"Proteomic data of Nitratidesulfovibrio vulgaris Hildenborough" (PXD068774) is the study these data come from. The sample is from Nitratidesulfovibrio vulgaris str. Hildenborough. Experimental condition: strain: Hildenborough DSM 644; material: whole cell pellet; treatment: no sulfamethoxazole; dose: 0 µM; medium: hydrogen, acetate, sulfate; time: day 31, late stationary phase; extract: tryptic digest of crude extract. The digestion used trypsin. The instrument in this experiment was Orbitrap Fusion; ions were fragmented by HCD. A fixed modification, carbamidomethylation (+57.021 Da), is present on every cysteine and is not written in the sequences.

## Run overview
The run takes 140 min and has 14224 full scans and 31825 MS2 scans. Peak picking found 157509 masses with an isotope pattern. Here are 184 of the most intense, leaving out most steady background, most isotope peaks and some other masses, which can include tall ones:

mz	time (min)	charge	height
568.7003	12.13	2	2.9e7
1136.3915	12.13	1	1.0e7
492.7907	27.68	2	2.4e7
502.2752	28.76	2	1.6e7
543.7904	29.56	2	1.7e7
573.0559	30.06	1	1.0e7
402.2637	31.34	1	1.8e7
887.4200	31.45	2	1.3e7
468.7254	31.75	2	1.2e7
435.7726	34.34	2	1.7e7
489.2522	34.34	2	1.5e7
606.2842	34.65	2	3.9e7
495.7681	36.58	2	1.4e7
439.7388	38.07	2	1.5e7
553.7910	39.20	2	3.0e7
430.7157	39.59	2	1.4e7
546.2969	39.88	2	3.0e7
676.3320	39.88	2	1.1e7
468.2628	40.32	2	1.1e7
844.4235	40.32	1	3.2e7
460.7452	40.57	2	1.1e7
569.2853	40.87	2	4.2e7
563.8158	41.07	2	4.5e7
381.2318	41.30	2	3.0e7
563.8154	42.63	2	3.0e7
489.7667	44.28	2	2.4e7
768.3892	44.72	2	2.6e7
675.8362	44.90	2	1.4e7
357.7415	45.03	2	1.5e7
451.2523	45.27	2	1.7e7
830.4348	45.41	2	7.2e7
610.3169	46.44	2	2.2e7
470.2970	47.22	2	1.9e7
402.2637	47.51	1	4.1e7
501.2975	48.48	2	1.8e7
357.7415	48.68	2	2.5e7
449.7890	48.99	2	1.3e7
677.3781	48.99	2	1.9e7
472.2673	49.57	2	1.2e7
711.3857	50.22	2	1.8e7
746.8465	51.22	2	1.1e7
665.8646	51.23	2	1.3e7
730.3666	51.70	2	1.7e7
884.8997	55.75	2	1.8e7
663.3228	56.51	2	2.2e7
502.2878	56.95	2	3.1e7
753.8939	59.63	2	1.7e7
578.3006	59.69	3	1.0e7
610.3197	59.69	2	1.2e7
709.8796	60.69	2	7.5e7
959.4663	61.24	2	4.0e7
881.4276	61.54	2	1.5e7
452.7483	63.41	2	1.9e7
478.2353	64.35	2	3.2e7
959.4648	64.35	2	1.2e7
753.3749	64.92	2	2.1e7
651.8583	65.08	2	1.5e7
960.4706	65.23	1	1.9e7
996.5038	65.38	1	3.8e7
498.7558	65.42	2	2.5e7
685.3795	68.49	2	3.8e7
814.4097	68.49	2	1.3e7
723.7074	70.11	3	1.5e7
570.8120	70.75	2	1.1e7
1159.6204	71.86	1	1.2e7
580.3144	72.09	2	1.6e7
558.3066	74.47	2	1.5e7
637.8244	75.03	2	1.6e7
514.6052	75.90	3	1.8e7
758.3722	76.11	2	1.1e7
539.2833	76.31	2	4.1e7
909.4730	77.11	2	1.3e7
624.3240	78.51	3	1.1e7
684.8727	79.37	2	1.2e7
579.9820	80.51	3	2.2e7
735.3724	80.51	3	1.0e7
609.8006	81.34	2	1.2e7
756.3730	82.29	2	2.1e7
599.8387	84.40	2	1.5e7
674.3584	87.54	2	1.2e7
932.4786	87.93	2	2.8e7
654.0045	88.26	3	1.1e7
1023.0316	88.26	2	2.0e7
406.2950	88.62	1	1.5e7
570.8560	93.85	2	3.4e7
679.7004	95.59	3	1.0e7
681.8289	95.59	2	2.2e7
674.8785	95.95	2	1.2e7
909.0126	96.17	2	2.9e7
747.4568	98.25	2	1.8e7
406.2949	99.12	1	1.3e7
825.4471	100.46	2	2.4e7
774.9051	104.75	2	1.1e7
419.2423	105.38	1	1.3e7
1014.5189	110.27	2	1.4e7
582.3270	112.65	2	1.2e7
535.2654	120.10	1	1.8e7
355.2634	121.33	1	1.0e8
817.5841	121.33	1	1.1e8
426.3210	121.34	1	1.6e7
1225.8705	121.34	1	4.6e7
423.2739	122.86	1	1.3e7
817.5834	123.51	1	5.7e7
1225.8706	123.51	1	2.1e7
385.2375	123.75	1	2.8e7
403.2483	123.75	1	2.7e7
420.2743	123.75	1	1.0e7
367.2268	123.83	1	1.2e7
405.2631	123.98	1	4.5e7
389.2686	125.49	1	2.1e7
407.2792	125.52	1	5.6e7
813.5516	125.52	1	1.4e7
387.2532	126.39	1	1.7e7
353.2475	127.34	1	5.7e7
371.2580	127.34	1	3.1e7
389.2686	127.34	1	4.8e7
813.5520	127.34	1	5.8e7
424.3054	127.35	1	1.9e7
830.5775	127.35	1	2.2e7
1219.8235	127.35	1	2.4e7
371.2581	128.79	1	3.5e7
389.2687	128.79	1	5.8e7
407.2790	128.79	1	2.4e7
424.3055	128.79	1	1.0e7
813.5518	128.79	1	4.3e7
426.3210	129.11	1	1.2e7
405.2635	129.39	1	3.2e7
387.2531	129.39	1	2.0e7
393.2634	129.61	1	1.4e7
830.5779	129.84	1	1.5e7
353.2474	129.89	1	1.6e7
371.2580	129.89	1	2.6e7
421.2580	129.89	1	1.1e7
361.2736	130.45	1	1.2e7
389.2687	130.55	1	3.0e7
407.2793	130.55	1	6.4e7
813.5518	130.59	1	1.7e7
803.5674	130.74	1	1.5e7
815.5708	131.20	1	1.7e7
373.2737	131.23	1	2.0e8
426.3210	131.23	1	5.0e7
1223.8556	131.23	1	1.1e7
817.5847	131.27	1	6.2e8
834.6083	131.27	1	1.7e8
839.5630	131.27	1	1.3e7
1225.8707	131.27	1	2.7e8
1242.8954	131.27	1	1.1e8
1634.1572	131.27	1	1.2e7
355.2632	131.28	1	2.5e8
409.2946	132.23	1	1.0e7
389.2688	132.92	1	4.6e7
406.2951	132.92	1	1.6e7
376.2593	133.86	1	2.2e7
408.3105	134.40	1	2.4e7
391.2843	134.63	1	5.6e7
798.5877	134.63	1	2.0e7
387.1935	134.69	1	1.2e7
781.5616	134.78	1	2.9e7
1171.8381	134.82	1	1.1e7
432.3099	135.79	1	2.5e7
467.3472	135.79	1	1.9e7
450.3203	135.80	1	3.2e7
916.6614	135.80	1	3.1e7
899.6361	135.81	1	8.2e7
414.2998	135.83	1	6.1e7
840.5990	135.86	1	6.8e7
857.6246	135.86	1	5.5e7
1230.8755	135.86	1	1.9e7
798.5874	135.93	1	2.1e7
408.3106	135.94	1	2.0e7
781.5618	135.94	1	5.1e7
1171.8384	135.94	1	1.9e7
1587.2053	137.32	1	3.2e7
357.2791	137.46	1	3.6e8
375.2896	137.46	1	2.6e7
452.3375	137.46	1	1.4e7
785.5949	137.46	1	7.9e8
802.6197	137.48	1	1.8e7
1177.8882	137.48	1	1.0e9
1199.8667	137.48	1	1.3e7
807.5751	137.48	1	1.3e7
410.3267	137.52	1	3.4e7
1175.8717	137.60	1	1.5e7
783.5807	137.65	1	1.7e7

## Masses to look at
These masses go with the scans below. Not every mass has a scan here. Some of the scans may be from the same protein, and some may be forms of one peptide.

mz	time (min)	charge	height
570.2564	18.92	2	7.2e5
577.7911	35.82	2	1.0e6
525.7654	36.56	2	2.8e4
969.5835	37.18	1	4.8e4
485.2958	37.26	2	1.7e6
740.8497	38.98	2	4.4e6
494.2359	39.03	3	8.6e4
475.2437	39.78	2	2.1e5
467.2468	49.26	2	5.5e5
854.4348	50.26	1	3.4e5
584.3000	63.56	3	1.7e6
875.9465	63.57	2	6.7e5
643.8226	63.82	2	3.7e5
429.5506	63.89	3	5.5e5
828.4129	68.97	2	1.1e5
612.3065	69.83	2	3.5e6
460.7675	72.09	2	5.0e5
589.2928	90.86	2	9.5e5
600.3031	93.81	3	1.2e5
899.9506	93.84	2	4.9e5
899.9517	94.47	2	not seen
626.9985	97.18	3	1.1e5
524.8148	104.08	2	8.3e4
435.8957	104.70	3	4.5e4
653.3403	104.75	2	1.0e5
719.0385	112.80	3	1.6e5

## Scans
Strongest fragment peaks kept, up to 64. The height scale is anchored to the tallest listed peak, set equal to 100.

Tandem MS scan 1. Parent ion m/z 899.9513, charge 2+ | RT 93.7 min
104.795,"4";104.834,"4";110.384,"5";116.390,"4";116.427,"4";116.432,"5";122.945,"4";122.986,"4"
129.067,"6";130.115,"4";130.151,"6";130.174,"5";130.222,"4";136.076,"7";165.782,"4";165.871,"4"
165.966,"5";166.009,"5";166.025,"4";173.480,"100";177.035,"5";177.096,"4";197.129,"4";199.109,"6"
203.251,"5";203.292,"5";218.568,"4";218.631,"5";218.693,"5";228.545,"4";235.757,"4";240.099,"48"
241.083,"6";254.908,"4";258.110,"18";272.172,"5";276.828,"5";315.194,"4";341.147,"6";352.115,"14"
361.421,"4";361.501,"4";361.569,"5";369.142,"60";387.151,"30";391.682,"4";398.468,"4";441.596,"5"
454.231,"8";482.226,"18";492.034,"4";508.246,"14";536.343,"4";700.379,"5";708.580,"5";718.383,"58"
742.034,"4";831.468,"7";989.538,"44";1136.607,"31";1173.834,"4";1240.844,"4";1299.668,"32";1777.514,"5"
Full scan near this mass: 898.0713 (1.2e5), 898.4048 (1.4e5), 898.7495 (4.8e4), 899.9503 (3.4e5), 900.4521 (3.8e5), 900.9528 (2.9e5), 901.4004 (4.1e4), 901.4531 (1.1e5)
Fragment matches:
* 508.246 = y4
* 718.383 = y6 +PL
* 831.468 = y7 +L
* 989.538 = y9 +GT
* 1136.607 = y10 +F
* 1299.668 = y11 +Y
* 258.110 = b2 +EQ
* 387.151 = b3 +E
* 700.379 = y6-18
* 240.099 = b2-18
* 241.083 = b2-17
* 369.142 = b3-18
* 482.226 = b4-18
* 136.076 = imm Y
Likeliest peptide: EQEIYFGTLPLMTEK
ID confidence: firm
Source protein: DNA-directed RNA polymerase subunit beta (rpoB, Q727C7)

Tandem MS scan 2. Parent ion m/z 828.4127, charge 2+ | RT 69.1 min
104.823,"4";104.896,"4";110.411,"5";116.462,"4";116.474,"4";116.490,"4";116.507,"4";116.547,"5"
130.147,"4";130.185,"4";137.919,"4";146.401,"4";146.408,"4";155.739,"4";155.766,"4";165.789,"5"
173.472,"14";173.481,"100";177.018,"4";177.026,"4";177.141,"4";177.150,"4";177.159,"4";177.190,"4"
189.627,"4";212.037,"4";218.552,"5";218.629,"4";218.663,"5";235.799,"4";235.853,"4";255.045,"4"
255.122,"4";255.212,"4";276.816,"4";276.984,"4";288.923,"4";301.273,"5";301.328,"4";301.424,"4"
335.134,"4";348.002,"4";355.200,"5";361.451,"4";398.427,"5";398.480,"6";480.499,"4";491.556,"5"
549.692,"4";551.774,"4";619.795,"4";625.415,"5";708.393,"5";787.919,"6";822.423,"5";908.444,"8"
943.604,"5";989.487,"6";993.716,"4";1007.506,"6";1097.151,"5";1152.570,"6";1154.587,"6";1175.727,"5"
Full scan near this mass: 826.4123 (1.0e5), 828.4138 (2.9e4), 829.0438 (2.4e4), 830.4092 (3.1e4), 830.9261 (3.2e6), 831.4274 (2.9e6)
Fragment matches:
* 908.444 = y8
* 1007.506 = y9 +V
* 1154.587 = y10 +F
* 989.487 = y9-18
* 355.200 = b4-18
Likeliest peptide: TASLEFVSYEVGEPK
ID confidence: tentative
Source protein: DNA-directed RNA polymerase subunit beta (rpoB, Q727C7), if the peptide is right

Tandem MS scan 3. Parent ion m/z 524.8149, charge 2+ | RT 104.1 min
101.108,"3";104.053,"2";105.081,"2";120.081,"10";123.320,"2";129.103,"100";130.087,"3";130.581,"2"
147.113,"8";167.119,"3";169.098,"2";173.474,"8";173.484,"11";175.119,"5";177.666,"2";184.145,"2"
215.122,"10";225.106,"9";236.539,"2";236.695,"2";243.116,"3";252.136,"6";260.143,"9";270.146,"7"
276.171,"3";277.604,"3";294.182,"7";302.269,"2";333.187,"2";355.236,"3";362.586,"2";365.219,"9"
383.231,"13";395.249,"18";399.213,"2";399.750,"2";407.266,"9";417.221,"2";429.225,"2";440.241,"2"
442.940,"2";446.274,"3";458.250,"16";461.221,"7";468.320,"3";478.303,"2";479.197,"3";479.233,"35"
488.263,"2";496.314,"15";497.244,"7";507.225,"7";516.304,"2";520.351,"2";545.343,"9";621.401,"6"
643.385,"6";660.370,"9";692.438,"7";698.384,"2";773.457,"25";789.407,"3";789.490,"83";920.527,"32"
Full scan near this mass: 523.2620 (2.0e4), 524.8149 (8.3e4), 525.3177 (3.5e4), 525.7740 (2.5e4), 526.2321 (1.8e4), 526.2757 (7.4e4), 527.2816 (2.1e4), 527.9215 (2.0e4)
Fragment matches:
* 147.113 = y1 +K
* 294.182 = y2 +F
* 407.266 = y3 +L
* 520.351 = y4 +I
* 621.401 = y5 +T
* 692.438 = y6 +A
* 789.490 = y7 +P
* 395.249 = y7(2+)
* 920.527 = y8 +M
* 260.143 = b2 +KM
* 129.103 = y1-18
* 130.087 = y1-17
* 276.171 = y2-18
* 243.116 = b2-17
* 101.108 = a1
* 516.304 = prec-17(2+)
* 252.136 = PAT-18 internal
* 270.146 = PAT internal
* 383.231 = PATI internal
* 496.314 = PATIL internal
* 643.385 = PATILF internal
* 104.053 = imm M
* 120.081 = imm F
Likeliest peptide: KMPATILFK
ID confidence: firm
Source protein: DNA-directed RNA polymerase subunit beta (rpoB, Q727C7)

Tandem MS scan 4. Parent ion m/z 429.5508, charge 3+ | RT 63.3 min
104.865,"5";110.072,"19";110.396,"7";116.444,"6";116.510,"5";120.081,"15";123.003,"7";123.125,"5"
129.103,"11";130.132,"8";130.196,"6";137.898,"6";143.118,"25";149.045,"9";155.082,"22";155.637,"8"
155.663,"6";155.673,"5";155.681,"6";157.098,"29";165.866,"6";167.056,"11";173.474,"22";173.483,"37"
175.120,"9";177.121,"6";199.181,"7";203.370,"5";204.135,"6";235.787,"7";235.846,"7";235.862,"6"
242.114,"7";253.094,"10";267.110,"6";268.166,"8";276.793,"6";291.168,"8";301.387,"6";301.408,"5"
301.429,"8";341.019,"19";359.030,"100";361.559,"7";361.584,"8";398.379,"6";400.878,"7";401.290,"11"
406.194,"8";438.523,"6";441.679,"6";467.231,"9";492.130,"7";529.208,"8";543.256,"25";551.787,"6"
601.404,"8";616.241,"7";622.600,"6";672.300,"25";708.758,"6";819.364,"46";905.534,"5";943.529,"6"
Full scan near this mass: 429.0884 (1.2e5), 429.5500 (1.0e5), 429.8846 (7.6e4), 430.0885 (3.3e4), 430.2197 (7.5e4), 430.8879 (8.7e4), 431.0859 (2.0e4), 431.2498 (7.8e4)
Fragment matches:
* 204.135 = y2 +GK
* 291.168 = y3 +S
* 406.194 = y4 +D
* 543.256 = y5 +H
* 672.300 = y6 +E
* 819.364 = y7 +F
* 551.787 = y10(2+) +GII
* 242.114 = b3 +SPG
* 129.103 = y1-18
* 157.098 = a2
* 268.166 = PGI internal
* 529.208 = FEHD internal
* 110.072 = imm H
* 120.081 = imm F
Likeliest peptide: SPGIIFEHDSGK
ID confidence: firm
Source protein: DNA-directed RNA polymerase subunit beta (rpoB, Q727C7)

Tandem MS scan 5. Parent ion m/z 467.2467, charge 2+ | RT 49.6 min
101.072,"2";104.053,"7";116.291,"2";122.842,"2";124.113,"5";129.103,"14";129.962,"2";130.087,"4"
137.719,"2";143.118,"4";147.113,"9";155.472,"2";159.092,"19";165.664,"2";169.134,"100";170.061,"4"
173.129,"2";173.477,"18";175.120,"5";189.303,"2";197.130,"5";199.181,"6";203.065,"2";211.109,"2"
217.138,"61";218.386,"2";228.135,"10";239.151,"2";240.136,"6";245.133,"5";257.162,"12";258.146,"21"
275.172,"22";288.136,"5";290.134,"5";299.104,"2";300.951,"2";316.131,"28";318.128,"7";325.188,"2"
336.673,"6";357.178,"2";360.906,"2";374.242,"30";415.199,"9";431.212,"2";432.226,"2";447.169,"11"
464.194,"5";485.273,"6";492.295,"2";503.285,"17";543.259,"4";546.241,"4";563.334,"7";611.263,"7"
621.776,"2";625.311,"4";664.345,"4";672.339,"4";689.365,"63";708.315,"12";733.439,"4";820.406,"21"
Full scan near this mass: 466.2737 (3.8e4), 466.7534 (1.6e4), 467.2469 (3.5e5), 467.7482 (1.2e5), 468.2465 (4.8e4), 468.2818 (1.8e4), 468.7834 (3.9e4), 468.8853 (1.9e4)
Fragment matches:
* 147.113 = y1 +K
* 275.172 = y2 +Q
* 374.242 = y3 +V
* 503.285 = y4 +E
* 689.365 = y5 +W
* 820.406 = y6 +M
* 245.133 = b2 +LM
* 431.212 = b3 +W
* 129.103 = y1-18
* 130.087 = y1-17
* 257.162 = y2-18
* 258.146 = y2-17
* 485.273 = y4-18
* 672.339 = y5-17
* 336.673 = y5-17(2+)
* 217.138 = a2
* 228.135 = VQ internal
* 288.136 = WE-28 internal
* 290.134 = MW-28 internal
* 316.131 = WE internal
* 318.128 = MW internal
* 357.178 = EVQ internal
* 415.199 = WEV internal
* 447.169 = MWE internal
* 543.259 = WEVQ internal
* 546.241 = MWEV internal
* 101.072 = imm Q
* 104.053 = imm M
* 159.092 = imm W
Likeliest peptide: LMWEVQK
ID confidence: firm
Source protein: DNA-directed RNA polymerase subunit beta (rpoB, Q727C7)

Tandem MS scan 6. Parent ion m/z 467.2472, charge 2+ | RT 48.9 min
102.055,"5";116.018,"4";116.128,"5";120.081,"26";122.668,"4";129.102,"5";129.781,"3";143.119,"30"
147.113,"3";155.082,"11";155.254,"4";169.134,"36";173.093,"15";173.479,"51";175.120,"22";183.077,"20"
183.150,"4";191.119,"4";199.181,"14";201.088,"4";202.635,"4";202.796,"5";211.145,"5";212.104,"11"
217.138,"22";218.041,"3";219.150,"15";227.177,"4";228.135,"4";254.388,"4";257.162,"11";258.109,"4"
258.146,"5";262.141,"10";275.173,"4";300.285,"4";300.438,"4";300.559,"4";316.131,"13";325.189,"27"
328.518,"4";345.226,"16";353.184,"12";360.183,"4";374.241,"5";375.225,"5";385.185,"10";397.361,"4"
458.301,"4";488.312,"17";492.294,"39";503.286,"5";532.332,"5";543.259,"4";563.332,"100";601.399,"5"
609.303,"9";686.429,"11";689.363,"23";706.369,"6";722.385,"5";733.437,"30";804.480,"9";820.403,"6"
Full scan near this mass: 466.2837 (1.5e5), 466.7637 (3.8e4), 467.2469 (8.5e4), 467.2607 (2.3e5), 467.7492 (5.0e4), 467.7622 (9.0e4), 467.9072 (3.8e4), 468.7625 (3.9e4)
The same precursor as scan 5. Shared peaks include scan 5's y1, y2, y3, y4, y5 and y6.
Fragment matches:
* 147.113 = y1 +K
* 275.173 = y2 +Q
* 374.241 = y3 +V
* 503.286 = y4 +E
* 689.363 = y5 +W
* 820.403 = y6 +M
* 129.102 = y1-18
* 257.162 = y2-18
* 258.146 = y2-17
* 217.138 = a2
* 102.055 = imm E
Likeliest peptide: LMWEVQK
ID confidence: good
Source protein: DNA-directed RNA polymerase subunit beta (rpoB, Q727C7)
Further peaks fit a co-eluting peptide: EAGIAFAVR (2+), giving y1 175.120, b2 201.088, b3 258.109, y3 345.226, y4 492.294, y5 563.332, y7 733.437, y8 804.480

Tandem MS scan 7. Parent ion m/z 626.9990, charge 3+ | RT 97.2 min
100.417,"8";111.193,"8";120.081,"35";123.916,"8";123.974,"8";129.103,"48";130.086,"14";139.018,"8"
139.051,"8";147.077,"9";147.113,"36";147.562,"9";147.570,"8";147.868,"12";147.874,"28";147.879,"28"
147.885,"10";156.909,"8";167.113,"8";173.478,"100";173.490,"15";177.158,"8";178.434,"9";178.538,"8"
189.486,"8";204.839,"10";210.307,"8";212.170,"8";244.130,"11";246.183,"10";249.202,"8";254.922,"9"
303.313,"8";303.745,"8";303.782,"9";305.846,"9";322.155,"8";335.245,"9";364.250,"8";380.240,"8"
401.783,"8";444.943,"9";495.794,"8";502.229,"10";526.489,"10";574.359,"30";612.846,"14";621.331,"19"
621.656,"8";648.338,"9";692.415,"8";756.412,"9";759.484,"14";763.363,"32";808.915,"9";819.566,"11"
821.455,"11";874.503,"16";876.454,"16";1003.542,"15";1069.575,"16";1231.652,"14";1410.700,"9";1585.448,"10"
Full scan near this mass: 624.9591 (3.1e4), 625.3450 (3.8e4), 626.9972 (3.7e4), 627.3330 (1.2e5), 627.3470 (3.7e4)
Fragment matches:
* 147.113 = y1 +K
* 246.183 = y2 +V
* 574.359 = y6
* 759.484 = y8 +GK
* 380.240 = y8(2+)
* 874.503 = y9 +D
* 1003.542 = y10 +E
* 1231.652 = y12 +DI
* 244.130 = b2 +KD
* 648.338 = b6
* 763.363 = b7 +D
* 876.454 = b8 +I
* 129.103 = y1-18
* 130.086 = y1-17
* 621.331 = prec-17(3+)
* 120.081 = imm F
Likeliest peptide: KDSAFVDIEDGKGGTIVK
ID confidence: firm
Source protein: DNA-directed RNA polymerase subunit beta (rpoB, Q727C7)

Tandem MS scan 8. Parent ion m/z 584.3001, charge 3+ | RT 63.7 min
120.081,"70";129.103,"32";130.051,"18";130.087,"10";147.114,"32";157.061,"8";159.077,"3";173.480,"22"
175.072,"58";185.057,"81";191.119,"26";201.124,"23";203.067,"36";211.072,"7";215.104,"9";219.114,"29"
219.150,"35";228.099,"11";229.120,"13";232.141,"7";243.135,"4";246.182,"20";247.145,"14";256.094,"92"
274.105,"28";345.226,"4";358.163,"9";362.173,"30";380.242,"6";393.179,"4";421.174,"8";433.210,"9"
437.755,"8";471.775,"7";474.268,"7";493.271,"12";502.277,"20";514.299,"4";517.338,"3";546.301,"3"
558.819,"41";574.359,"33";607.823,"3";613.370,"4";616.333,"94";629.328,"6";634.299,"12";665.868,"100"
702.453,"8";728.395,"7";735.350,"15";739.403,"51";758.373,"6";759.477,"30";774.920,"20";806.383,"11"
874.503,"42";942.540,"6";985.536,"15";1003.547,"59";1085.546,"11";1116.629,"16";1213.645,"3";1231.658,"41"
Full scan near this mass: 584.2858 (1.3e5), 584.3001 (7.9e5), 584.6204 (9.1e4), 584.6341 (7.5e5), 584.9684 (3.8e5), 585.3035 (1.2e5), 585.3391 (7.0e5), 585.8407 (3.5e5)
Compared with scan 7, this peptide measures about 128.10 Da lighter. Shared peaks include that scan's y1, y2, y6, y8, y8(2+), y9, y10 and y12.
Fragment matches:
* 147.114 = y1 +K
* 246.182 = y2 +V
* 517.338 = y5 +GTI
* 574.359 = y6 +G
* 702.453 = y7 +K
* 759.477 = y8 +G
* 380.242 = y8(2+)
* 874.503 = y9 +D
* 437.755 = y9(2+)
* 1003.547 = y10 +E
* 502.277 = y10(2+)
* 1116.629 = y11 +I
* 558.819 = y11(2+)
* 1231.658 = y12 +D
* 616.333 = y12(2+)
* 665.868 = y13(2+) +V
* 739.403 = y14(2+) +F
* 774.920 = y15(2+) +A
* 203.067 = b2 +DS
* 274.105 = b3 +A
* 421.174 = b4 +F
* 129.103 = y1-18
* 130.087 = y1-17
* 985.536 = y10-18
* 493.271 = y10-18(2+)
* 1213.645 = y12-18
* 607.823 = y12-17(2+)
* 185.057 = b2-18
* 256.094 = b3-18
* 175.072 = a2
* 393.179 = a4
* 159.077 = SA internal
* 191.119 = AF-28 internal
* 201.124 = DI-28 internal
* 215.104 = VD internal
* 219.114 = AF internal
* 219.150 = FV-28 internal
* 229.120 = DI internal
* 243.135 = IE internal
* 247.145 = FV internal
* 358.163 = DIE internal
* 362.173 = FVD internal
* 433.210 = AFVD internal
* 120.081 = imm F
Likeliest peptide: DSAFVDIEDGKGGTIVK
ID confidence: firm
Source protein: DNA-directed RNA polymerase subunit beta (rpoB, Q727C7)
Further peaks fit a co-eluting peptide: LKPTGDGFEATCEIGR (3+), giving y2 232.141, y3 345.226, y4 474.268, y5 634.299, y6 735.350, y7 806.383

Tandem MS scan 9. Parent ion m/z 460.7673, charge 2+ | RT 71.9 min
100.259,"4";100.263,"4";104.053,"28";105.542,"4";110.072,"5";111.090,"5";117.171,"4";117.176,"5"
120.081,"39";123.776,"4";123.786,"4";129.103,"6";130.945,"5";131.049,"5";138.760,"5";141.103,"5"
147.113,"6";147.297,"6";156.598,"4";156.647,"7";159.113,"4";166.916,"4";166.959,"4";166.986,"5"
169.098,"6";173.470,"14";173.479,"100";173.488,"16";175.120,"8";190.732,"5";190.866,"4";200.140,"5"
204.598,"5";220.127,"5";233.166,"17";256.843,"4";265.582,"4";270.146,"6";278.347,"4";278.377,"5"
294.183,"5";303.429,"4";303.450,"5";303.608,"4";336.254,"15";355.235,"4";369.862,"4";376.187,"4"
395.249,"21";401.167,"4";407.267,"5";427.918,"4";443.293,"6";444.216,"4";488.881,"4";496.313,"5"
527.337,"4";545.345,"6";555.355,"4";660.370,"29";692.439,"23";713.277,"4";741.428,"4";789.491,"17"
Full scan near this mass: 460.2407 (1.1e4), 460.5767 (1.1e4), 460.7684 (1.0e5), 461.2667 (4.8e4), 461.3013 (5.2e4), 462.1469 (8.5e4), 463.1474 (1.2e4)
Compared with scan 3, this peptide measures about 128.10 Da lighter. Recurring here: that scan's y1, y2, y3, y6, y7 and y7(2+).
Fragment matches:
* 147.113 = y1 +K
* 294.183 = y2 +F
* 407.267 = y3 +L
* 692.439 = y6 +ATI
* 789.491 = y7 +P
* 395.249 = y7(2+)
* 129.103 = y1-18
* 270.146 = PAT internal
* 496.313 = PATIL internal
* 104.053 = imm M
* 120.081 = imm F
Likeliest peptide: MPATILFK
ID confidence: good
Source protein: DNA-directed RNA polymerase subunit beta (rpoB, Q727C7)

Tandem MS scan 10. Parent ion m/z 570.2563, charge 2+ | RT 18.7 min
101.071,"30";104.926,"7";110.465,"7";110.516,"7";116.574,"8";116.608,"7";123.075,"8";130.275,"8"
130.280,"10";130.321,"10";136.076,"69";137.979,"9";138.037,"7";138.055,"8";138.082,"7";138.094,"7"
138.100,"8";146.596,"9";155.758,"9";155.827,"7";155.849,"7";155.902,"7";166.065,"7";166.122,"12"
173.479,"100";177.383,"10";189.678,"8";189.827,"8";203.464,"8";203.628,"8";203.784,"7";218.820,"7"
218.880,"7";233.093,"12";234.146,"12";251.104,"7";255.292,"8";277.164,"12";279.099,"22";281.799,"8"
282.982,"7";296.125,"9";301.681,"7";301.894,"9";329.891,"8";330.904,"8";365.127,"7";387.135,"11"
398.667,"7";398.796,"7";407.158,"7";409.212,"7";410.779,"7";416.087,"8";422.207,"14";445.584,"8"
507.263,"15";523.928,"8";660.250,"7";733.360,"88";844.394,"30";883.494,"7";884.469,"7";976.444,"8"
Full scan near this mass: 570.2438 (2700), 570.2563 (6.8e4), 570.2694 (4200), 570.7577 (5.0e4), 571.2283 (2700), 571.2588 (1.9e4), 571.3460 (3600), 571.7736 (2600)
Fragment matches:
* 234.146 = y2 +SK
* 507.263 = y4 +CI
* 733.360 = y6 +PE
* 976.444 = y8 +DQ
* 279.099 = b2 +YD
* 407.158 = b3 +Q
* 844.394 = y7-17
* 422.207 = y7-18(2+)
* 251.104 = a2
* 387.135 = PEC internal
* 101.071 = imm Q
* 136.076 = imm Y
Likeliest peptide: YDQPECISK
ID confidence: firm
Source protein: DNA-directed RNA polymerase subunit beta (rpoB, Q727C7)

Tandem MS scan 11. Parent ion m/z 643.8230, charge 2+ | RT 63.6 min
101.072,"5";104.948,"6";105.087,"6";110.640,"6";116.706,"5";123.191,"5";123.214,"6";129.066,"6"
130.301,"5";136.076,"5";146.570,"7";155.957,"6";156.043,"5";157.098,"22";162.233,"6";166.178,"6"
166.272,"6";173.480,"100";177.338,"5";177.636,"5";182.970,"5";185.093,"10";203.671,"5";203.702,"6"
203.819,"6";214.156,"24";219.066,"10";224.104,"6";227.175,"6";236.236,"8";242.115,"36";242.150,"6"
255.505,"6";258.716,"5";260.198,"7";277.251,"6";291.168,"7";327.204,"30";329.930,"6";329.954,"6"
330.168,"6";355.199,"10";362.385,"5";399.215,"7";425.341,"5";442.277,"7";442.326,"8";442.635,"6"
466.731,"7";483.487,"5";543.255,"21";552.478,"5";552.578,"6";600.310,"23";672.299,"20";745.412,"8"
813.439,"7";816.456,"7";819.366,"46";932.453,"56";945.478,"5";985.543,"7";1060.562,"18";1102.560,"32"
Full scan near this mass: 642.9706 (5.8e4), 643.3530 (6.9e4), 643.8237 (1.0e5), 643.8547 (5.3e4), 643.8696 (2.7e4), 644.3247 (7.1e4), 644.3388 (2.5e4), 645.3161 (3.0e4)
Same neutral mass as scan 4, at another charge and at about the same time. Shared peaks include scan 4's b3, y3, y5, y6 and y7.
Fragment matches:
* 291.168 = y3 +SGK
* 543.255 = y5 +HD
* 672.299 = y6 +E
* 819.366 = y7 +F
* 932.453 = y8 +I
* 466.731 = y8(2+)
* 1102.560 = y10 +GI
* 600.310 = y11(2+) +P
* 185.093 = b2 +SP
* 242.115 = b3 +G
* 355.199 = b4 +I
* 224.104 = b3-18
* 157.098 = a2
* 327.204 = a4
Likeliest peptide: SPGIIFEHDSGK
ID confidence: firm
Source protein: DNA-directed RNA polymerase subunit beta (rpoB, Q727C7)

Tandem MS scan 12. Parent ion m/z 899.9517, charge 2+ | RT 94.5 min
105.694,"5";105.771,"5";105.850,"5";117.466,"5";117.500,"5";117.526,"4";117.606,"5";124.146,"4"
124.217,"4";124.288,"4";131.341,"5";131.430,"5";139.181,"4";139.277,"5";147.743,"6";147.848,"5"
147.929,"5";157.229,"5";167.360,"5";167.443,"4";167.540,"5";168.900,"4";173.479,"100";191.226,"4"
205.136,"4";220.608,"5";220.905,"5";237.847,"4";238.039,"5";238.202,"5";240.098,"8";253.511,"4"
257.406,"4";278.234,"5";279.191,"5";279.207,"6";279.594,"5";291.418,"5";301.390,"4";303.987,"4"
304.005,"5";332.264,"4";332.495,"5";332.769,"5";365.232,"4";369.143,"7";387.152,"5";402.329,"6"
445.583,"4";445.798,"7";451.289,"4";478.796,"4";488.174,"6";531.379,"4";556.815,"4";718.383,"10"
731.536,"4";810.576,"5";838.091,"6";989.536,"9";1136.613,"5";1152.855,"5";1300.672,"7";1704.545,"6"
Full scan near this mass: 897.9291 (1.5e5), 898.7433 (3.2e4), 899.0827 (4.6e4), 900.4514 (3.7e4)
The same precursor as scan 1. The peaks in common include scan 1's b3, y6, y9 and y10.
Fragment matches:
* 718.383 = y6
* 989.536 = y9 +GTL
* 1136.613 = y10 +F
* 387.152 = b3 +EQE
* 240.098 = b2-18
* 369.143 = b3-18
Likeliest peptide: EQEIYFGTLPLMTEK
ID confidence: good
Source protein: DNA-directed RNA polymerase subunit beta (rpoB, Q727C7)

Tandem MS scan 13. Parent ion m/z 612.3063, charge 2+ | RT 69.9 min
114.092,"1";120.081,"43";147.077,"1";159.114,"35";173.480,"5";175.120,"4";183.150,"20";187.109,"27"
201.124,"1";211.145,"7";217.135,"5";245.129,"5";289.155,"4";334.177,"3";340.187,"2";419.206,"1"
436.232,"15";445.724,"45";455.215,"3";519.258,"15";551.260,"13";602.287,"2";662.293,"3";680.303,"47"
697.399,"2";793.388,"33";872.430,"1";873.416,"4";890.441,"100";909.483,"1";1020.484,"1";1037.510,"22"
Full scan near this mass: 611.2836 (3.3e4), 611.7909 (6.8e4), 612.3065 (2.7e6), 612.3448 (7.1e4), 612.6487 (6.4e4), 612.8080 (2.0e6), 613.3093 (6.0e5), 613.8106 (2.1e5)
Fragment matches:
* 175.120 = y1 +R
* 436.232 = y3 +FN
* 551.260 = y4 +D
* 680.303 = y5 +E
* 793.388 = y6 +I
* 890.441 = y7 +P
* 445.724 = y7(2+)
* 1037.510 = y8 +F
* 519.258 = y8(2+)
* 187.109 = b2 +SV
* 334.177 = b3 +F
* 419.206 = y3-17
* 662.293 = y5-18
* 872.430 = y7-18
* 873.416 = y7-17
* 1020.484 = y8-17
* 159.114 = a2
* 183.150 = PI-28 internal
* 211.145 = PI internal
* 217.135 = FP-28 internal
* 245.129 = FP internal
* 340.187 = PIE internal
* 455.215 = PIED internal
* 602.287 = PIEDF internal
* 120.081 = imm F
Likeliest peptide: SVFPIEDFNR
ID confidence: firm
Source protein: DNA-directed RNA polymerase subunit beta (rpoB, Q727C7)

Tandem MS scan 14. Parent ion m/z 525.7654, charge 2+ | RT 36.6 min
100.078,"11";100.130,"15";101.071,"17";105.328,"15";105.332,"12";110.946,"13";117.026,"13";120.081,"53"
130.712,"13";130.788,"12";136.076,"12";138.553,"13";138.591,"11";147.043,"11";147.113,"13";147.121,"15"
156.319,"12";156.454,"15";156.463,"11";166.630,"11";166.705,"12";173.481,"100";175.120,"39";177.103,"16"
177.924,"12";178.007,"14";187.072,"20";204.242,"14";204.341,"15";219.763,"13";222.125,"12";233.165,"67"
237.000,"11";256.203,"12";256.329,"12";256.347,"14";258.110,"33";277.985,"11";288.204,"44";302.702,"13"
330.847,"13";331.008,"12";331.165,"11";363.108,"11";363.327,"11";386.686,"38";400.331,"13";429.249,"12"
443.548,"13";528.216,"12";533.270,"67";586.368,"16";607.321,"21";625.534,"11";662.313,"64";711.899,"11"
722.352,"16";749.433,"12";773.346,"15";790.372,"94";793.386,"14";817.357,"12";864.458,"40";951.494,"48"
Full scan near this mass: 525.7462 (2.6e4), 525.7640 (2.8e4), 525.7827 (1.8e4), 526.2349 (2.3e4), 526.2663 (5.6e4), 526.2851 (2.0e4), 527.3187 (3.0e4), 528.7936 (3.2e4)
Fragment matches:
* 175.120 = y1 +R
* 533.270 = y5
* 662.313 = y6 +E
* 790.372 = y7 +Q
* 773.346 = y7-17
* 386.686 = y7-18(2+)
* 233.165 = a2
* 258.110 = EGA internal
* 101.071 = imm Q
* 120.081 = imm F
Likeliest peptide: FLQEGATER
ID confidence: fair
Source protein: DNA-directed RNA polymerase subunit beta (rpoB, Q727C7), if the peptide is right
Further peaks fit a co-eluting peptide: VSDYAVQLR (2+), giving y2 288.204, y5 586.368, y6 749.433, y7 864.458, y8 951.494

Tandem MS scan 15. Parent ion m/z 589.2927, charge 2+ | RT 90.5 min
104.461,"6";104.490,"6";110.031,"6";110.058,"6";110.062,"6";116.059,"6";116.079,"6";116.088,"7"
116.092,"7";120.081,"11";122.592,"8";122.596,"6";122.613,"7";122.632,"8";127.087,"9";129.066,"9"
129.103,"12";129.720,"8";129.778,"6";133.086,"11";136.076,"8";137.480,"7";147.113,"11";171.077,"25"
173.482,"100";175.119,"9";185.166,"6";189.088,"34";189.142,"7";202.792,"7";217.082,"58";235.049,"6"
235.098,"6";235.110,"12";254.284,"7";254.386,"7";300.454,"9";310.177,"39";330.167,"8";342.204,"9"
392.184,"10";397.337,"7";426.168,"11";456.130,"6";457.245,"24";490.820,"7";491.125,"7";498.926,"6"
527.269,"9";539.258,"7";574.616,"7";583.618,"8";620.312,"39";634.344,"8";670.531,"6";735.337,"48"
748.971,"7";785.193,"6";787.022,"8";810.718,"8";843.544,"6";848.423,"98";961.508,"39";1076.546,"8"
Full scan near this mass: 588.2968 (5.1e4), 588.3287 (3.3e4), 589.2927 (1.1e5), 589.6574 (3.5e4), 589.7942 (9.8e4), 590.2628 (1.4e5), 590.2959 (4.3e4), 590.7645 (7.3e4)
Fragment matches:
* 147.113 = y1 +K
* 310.177 = y2 +Y
* 457.245 = y3 +F
* 620.312 = y4 +Y
* 735.337 = y5 +D
* 848.423 = y6 +L
* 961.508 = y7 +I
* 217.082 = b2 +TD
* 330.167 = b3 +I
* 129.103 = y1-18
* 189.088 = a2
* 342.204 = DIL internal
* 392.184 = LDY internal
* 426.168 = DYF internal
* 120.081 = imm F
* 136.076 = imm Y
Likeliest peptide: TDILDYFYK
ID confidence: firm
Source protein: DNA-directed RNA polymerase subunit beta (rpoB, Q727C7)

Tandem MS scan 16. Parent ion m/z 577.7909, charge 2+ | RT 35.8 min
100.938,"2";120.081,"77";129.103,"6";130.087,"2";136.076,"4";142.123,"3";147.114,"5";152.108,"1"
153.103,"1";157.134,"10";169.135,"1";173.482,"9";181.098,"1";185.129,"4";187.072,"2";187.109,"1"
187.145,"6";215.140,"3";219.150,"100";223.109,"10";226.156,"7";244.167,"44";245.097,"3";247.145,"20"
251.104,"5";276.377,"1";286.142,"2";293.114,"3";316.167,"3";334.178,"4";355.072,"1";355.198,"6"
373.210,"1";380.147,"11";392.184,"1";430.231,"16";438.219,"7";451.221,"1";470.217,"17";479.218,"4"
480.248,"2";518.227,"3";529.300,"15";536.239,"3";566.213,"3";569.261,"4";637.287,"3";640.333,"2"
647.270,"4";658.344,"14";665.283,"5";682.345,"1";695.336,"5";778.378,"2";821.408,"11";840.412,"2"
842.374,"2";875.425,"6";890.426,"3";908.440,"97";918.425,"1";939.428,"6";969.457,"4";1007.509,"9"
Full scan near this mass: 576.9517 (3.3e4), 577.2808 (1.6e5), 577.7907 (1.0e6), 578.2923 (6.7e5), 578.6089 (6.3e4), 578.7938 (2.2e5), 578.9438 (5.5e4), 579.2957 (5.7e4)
Fragment matches:
* 147.114 = y1 +K
* 244.167 = y2 +P
* 373.210 = y3 +E
* 430.231 = y4 +G
* 529.300 = y5 +V
* 658.344 = y6 +E
* 821.408 = y7 +Y
* 908.440 = y8 +S
* 1007.509 = y9 +V
* 247.145 = b2 +FV
* 334.178 = b3 +S
* 129.103 = y1-18
* 130.087 = y1-17
* 226.156 = y2-18
* 355.198 = y3-18
* 640.333 = y6-18
* 890.426 = y8-18
* 316.167 = b3-18
* 219.150 = a2
* 187.072 = GE internal
* 187.109 = VS internal
* 223.109 = SY-28 internal
* 251.104 = SY internal
* 286.142 = EVG internal
* 293.114 = YE internal
* 380.147 = SYE internal
* 392.184 = YEV internal
* 479.218 = VSYE internal
* 120.081 = imm F
* 136.076 = imm Y
Likeliest peptide: FVSYEVGEPK
ID confidence: firm
Source protein: DNA-directed RNA polymerase subunit beta (rpoB, Q727C7)

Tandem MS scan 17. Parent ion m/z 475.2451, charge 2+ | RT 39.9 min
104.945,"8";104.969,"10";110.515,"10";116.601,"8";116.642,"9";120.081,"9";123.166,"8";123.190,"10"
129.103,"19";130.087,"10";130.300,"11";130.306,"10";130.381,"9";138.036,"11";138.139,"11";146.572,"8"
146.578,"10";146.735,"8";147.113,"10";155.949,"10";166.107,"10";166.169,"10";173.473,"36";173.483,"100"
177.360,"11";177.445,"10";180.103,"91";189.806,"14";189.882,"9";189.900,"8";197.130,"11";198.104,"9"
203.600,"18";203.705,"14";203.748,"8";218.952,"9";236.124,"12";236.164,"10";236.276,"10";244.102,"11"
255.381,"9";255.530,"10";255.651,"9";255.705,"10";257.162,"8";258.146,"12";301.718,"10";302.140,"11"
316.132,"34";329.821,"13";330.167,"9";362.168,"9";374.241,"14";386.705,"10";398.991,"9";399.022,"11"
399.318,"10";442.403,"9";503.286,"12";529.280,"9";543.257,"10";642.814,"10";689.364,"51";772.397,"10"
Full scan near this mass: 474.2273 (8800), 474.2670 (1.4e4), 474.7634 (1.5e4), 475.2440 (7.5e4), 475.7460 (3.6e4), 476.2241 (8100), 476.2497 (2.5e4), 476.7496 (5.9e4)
Compared with scan 6, this peptide measures about 16.00 Da heavier. Recurring here: scan 6's y1, y3, y4 and y5.
Fragment matches:
* 147.113 = y1 +K
* 374.241 = y3 +VQ
* 503.286 = y4 +E
* 689.364 = y5 +W
* 129.103 = y1-18
* 130.087 = y1-17
* 257.162 = y2-18
* 258.146 = y2-17
* 772.397 = y6-64
* 197.130 = b2-64
Likeliest peptide: LM[+15.9949]WEVQK
ID confidence: good
Source protein: DNA-directed RNA polymerase subunit beta (rpoB, Q727C7)

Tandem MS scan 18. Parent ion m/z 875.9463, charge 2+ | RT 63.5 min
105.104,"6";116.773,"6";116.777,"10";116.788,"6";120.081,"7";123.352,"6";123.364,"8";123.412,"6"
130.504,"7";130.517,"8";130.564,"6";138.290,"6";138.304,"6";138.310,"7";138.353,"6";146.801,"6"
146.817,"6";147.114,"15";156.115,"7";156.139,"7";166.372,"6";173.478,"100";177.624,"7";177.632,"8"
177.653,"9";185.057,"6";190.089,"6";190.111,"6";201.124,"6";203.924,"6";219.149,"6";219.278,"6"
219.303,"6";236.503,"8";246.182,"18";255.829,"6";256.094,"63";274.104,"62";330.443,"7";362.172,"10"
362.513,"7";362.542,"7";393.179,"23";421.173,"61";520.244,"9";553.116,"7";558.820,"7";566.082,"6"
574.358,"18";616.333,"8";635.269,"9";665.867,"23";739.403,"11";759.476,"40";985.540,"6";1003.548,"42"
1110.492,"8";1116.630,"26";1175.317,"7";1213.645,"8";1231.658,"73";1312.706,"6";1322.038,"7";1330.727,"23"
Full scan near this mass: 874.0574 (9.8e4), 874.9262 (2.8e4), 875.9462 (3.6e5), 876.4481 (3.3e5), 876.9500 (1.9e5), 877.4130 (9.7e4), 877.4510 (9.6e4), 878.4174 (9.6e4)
Same neutral mass as scan 8, at another charge and at about the same time. Recurring here: that scan's y8, y10, y11, y11(2+), y12, y12(2+), y13(2+) and y14(2+).
Fragment matches:
* 147.114 = y1 +K
* 246.182 = y2 +V
* 574.358 = y6
* 759.476 = y8 +GK
* 1003.548 = y10 +ED
* 1116.630 = y11 +I
* 558.820 = y11(2+)
* 1231.658 = y12 +D
* 616.333 = y12(2+)
* 1330.727 = y13 +V
* 665.867 = y13(2+)
* 739.403 = y14(2+) +F
* 274.104 = b3 +DSA
* 421.173 = b4 +F
* 520.244 = b5 +V
* 635.269 = b6 +D
* 985.540 = y10-18
* 1213.645 = y12-18
* 1312.706 = y13-18
* 185.057 = b2-18
* 256.094 = b3-18
* 393.179 = a4
* 362.172 = FVD internal
* 120.081 = imm F
Likeliest peptide: DSAFVDIEDGKGGTIVK
ID confidence: firm
Source protein: DNA-directed RNA polymerase subunit beta (rpoB, Q727C7)

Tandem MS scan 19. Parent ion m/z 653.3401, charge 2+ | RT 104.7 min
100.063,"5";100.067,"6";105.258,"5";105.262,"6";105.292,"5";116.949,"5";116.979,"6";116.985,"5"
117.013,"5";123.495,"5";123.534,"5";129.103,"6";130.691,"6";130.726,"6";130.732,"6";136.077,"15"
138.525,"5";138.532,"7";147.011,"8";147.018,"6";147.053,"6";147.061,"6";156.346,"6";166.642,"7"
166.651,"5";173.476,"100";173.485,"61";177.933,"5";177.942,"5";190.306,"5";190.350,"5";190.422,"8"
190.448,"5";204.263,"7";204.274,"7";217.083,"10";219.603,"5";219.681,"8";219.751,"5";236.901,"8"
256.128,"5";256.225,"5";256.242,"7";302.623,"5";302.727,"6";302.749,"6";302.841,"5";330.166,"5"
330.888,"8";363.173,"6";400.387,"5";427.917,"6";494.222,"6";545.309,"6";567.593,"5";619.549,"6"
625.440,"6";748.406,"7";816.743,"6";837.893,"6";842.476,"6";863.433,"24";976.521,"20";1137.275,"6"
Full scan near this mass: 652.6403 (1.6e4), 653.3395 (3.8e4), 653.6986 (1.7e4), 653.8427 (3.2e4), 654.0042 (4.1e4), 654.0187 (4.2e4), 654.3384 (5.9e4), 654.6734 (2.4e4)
Compared with scan 15, the neutral mass is about 128.09 Da heavier. Recurring here: scan 15's b2 and b3. Moved by the same mass: scan 15's y4 to 748.406 (y5 here), y5 to 863.433 (y6 here), y6 to 976.521 (y7 here).
Fragment matches:
* 748.406 = y5
* 863.433 = y6 +D
* 976.521 = y7 +L
* 545.309 = y8(2+) +I
* 217.083 = b2 +TD
* 330.166 = b3 +I
* 129.103 = y1-18
* 136.077 = imm Y
Likeliest peptide: TDILDYFYKK
ID confidence: good
Source protein: DNA-directed RNA polymerase subunit beta (rpoB, Q727C7)

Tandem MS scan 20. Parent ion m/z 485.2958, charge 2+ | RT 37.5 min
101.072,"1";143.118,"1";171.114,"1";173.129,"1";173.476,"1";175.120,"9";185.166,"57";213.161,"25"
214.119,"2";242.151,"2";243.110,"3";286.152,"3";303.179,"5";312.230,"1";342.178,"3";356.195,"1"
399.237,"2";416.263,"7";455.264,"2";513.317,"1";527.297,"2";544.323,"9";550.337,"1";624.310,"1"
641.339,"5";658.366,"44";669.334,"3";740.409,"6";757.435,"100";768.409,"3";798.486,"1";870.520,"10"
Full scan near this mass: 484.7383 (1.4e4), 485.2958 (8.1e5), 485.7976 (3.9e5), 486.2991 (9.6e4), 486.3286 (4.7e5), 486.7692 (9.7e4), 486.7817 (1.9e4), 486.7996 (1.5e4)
Fragment matches:
* 175.120 = y1 +R
* 303.179 = y2 +Q
* 416.263 = y3 +L
* 544.323 = y4 +Q
* 658.366 = y5 +N
* 757.435 = y6 +V
* 870.520 = y7 +I
* 213.161 = b2 +VI
* 312.230 = b3 +V
* 286.152 = y2-17
* 399.237 = y3-17
* 527.297 = y4-17
* 641.339 = y5-17
* 740.409 = y6-17
* 185.166 = a2
* 214.119 = VN internal
* 242.151 = QL internal
* 243.110 = NQ internal
* 342.178 = VNQ internal
* 356.195 = NQL internal
* 455.264 = IVNQ internal
* 101.072 = imm Q
Likeliest peptide: VIVNQLQR
ID confidence: firm
Source protein: DNA-directed RNA polymerase subunit beta (rpoB, Q727C7)

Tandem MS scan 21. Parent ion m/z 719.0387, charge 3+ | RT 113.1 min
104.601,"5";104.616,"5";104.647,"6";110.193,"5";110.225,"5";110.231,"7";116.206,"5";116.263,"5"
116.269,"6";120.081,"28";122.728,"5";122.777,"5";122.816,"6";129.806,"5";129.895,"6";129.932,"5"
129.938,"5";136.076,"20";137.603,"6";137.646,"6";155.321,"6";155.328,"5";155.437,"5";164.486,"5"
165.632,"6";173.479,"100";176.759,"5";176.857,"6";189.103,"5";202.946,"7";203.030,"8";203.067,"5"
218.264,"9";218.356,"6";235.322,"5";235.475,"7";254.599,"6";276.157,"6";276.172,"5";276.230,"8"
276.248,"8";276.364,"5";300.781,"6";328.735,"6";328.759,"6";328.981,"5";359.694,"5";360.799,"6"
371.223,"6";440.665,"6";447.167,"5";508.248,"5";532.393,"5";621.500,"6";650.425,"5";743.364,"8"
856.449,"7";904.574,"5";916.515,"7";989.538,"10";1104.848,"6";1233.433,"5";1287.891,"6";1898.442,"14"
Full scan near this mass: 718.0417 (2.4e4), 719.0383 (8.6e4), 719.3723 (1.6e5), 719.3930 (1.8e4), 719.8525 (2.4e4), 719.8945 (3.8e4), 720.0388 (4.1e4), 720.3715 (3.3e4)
Compared with scan 1, the neutral mass is about 356.21 Da heavier. Recurring here: that scan's y4 and y9. Shifted by that mass: scan 1's b3 to 743.364 (b6 here).
Fragment matches:
* 276.157 = y2 +EK
* 189.103 = y3(2+) +T
* 508.248 = y4 +M
* 359.694 = y6(2+) +PL
* 989.538 = y9 +GTL
* 743.364 = b6
* 856.449 = b7 +I
* 120.081 = imm F
* 136.076 = imm Y
Likeliest peptide: DIKEQEIYFGTLPLMTEK
ID confidence: good
Source protein: DNA-directed RNA polymerase subunit beta (rpoB, Q727C7)

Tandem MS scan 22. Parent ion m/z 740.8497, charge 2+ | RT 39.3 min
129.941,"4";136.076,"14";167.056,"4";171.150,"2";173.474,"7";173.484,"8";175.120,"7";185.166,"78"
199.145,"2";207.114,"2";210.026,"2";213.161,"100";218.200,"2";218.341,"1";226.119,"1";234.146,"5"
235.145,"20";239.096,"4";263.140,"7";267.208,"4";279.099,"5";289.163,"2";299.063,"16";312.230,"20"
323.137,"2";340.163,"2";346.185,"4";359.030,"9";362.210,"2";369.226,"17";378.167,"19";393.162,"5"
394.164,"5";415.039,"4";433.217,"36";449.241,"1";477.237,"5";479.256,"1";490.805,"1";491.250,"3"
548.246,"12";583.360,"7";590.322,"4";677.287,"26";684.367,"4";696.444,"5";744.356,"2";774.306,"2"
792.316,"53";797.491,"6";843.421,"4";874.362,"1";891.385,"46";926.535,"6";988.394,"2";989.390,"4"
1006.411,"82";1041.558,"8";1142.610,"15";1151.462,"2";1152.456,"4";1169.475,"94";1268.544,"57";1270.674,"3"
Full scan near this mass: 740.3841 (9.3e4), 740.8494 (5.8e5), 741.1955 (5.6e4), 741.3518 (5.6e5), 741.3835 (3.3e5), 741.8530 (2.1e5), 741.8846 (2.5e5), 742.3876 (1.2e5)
Fragment matches:
* 175.120 = y1 +R
* 289.163 = y2 +N
* 346.185 = y3 +G
* 433.217 = y4 +S
* 548.246 = y5 +D
* 677.287 = y6 +E
* 792.316 = y7 +D
* 891.385 = y8 +V
* 1006.411 = y9 +D
* 1169.475 = y10 +Y
* 1268.544 = y11 +V
* 213.161 = b2 +LV
* 312.230 = b3 +V
* 590.322 = b5 +YD
* 774.306 = y7-18
* 874.362 = y8-17
* 988.394 = y9-18
* 989.390 = y9-17
* 1151.462 = y10-18
* 1152.456 = y10-17
* 185.166 = a2
* 171.150 = VV-28 internal
* 199.145 = VV internal
* 235.145 = VY-28 internal
* 263.140 = VY internal
* 279.099 = YD internal
* 362.210 = VVY internal
* 378.167 = VYD internal
* 477.237 = VVYD internal
* 136.076 = imm Y
Likeliest peptide: LVVYDVDEDSGNR
ID confidence: firm
Source protein: DNA-directed RNA polymerase subunit beta (rpoB, Q727C7)
Further peaks fit a co-eluting peptide: NPQTDETITLPPR (2+), giving b3 340.163, y3 369.226, y5 583.360, y6 696.444, y7 797.491, y8 926.535, y9 1041.558, y10 1142.610, y11 1270.674

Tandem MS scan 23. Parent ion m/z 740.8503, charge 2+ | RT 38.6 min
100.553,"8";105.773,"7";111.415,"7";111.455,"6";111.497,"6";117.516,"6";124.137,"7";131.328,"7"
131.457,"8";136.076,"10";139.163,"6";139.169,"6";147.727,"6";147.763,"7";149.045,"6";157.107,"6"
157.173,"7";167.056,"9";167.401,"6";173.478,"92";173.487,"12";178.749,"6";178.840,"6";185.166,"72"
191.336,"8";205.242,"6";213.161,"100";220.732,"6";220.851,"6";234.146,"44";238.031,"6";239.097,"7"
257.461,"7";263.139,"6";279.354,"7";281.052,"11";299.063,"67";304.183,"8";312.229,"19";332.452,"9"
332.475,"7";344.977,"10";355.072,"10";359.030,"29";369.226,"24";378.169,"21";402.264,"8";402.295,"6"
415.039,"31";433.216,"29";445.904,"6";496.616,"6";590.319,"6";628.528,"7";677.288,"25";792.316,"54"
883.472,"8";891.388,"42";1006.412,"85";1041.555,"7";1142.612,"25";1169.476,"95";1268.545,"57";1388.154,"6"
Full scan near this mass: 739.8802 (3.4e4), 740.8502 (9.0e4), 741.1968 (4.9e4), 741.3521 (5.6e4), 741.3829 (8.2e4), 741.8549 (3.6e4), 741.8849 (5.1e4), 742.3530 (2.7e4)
Same precursor as scan 22. Shared peaks include scan 22's b5, y4, y6, y7, y8, y9, y10 and y11.
Fragment matches:
* 433.216 = y4
* 677.288 = y6 +ED
* 792.316 = y7 +D
* 891.388 = y8 +V
* 1006.412 = y9 +D
* 1169.476 = y10 +Y
* 1268.545 = y11 +V
* 213.161 = b2 +LV
* 312.229 = b3 +V
* 590.319 = b5 +YD
* 185.166 = a2
* 263.139 = VY internal
* 378.169 = VYD internal
* 136.076 = imm Y
Likeliest peptide: LVVYDVDEDSGNR
ID confidence: firm
Source protein: DNA-directed RNA polymerase subunit beta (rpoB, Q727C7)

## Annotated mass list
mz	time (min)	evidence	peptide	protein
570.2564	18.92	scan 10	YDQPECISK	rpoB
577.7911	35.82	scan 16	FVSYEVGEPK	rpoB
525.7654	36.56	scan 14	FLQEGATER (uncertain)	rpoB, if the peptide is right
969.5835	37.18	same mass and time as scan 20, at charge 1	VIVNQLQR	rpoB
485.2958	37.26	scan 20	VIVNQLQR	rpoB
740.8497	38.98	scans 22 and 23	LVVYDVDEDSGNR	rpoB
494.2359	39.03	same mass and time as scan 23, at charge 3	LVVYDVDEDSGNR	rpoB
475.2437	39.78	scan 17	LM[+15.9949]WEVQK	rpoB
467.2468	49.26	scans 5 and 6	LMWEVQK	rpoB
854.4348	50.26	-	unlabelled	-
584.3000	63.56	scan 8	DSAFVDIEDGKGGTIVK	rpoB
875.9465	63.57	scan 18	DSAFVDIEDGKGGTIVK	rpoB
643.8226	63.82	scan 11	SPGIIFEHDSGK	rpoB
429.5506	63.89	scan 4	SPGIIFEHDSGK	rpoB
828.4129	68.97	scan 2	TASLEFVSYEVGEPK (uncertain)	rpoB, if the peptide is right
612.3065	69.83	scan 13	SVFPIEDFNR	rpoB
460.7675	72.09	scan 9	MPATILFK	rpoB
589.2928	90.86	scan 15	TDILDYFYK	rpoB
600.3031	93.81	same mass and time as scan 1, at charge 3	EQEIYFGTLPLMTEK	rpoB
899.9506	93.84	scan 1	EQEIYFGTLPLMTEK	rpoB
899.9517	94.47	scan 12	EQEIYFGTLPLMTEK	rpoB
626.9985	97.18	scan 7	KDSAFVDIEDGKGGTIVK	rpoB
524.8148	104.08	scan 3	KMPATILFK	rpoB
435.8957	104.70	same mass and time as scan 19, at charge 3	TDILDYFYKK	rpoB
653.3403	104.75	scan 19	TDILDYFYKK	rpoB
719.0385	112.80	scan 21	DIKEQEIYFGTLPLMTEK	rpoB

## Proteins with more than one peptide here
- Scans 1, 3, 4, 5, 6, 7, 8, 9, 10, 11, 12, 13, 15, 16, 17, 18, 19, 20, 21, 22 and 23: 15 peptides of DNA-directed RNA polymerase subunit beta (rpoB, Q727C7). These scans cover residues 51-60, 66-84, 98-110, 114-131, 142-161, 201-209, 216-225, 236-242 and 247-264 of its 1372 residues. Scans 2 and 14 may belong here too.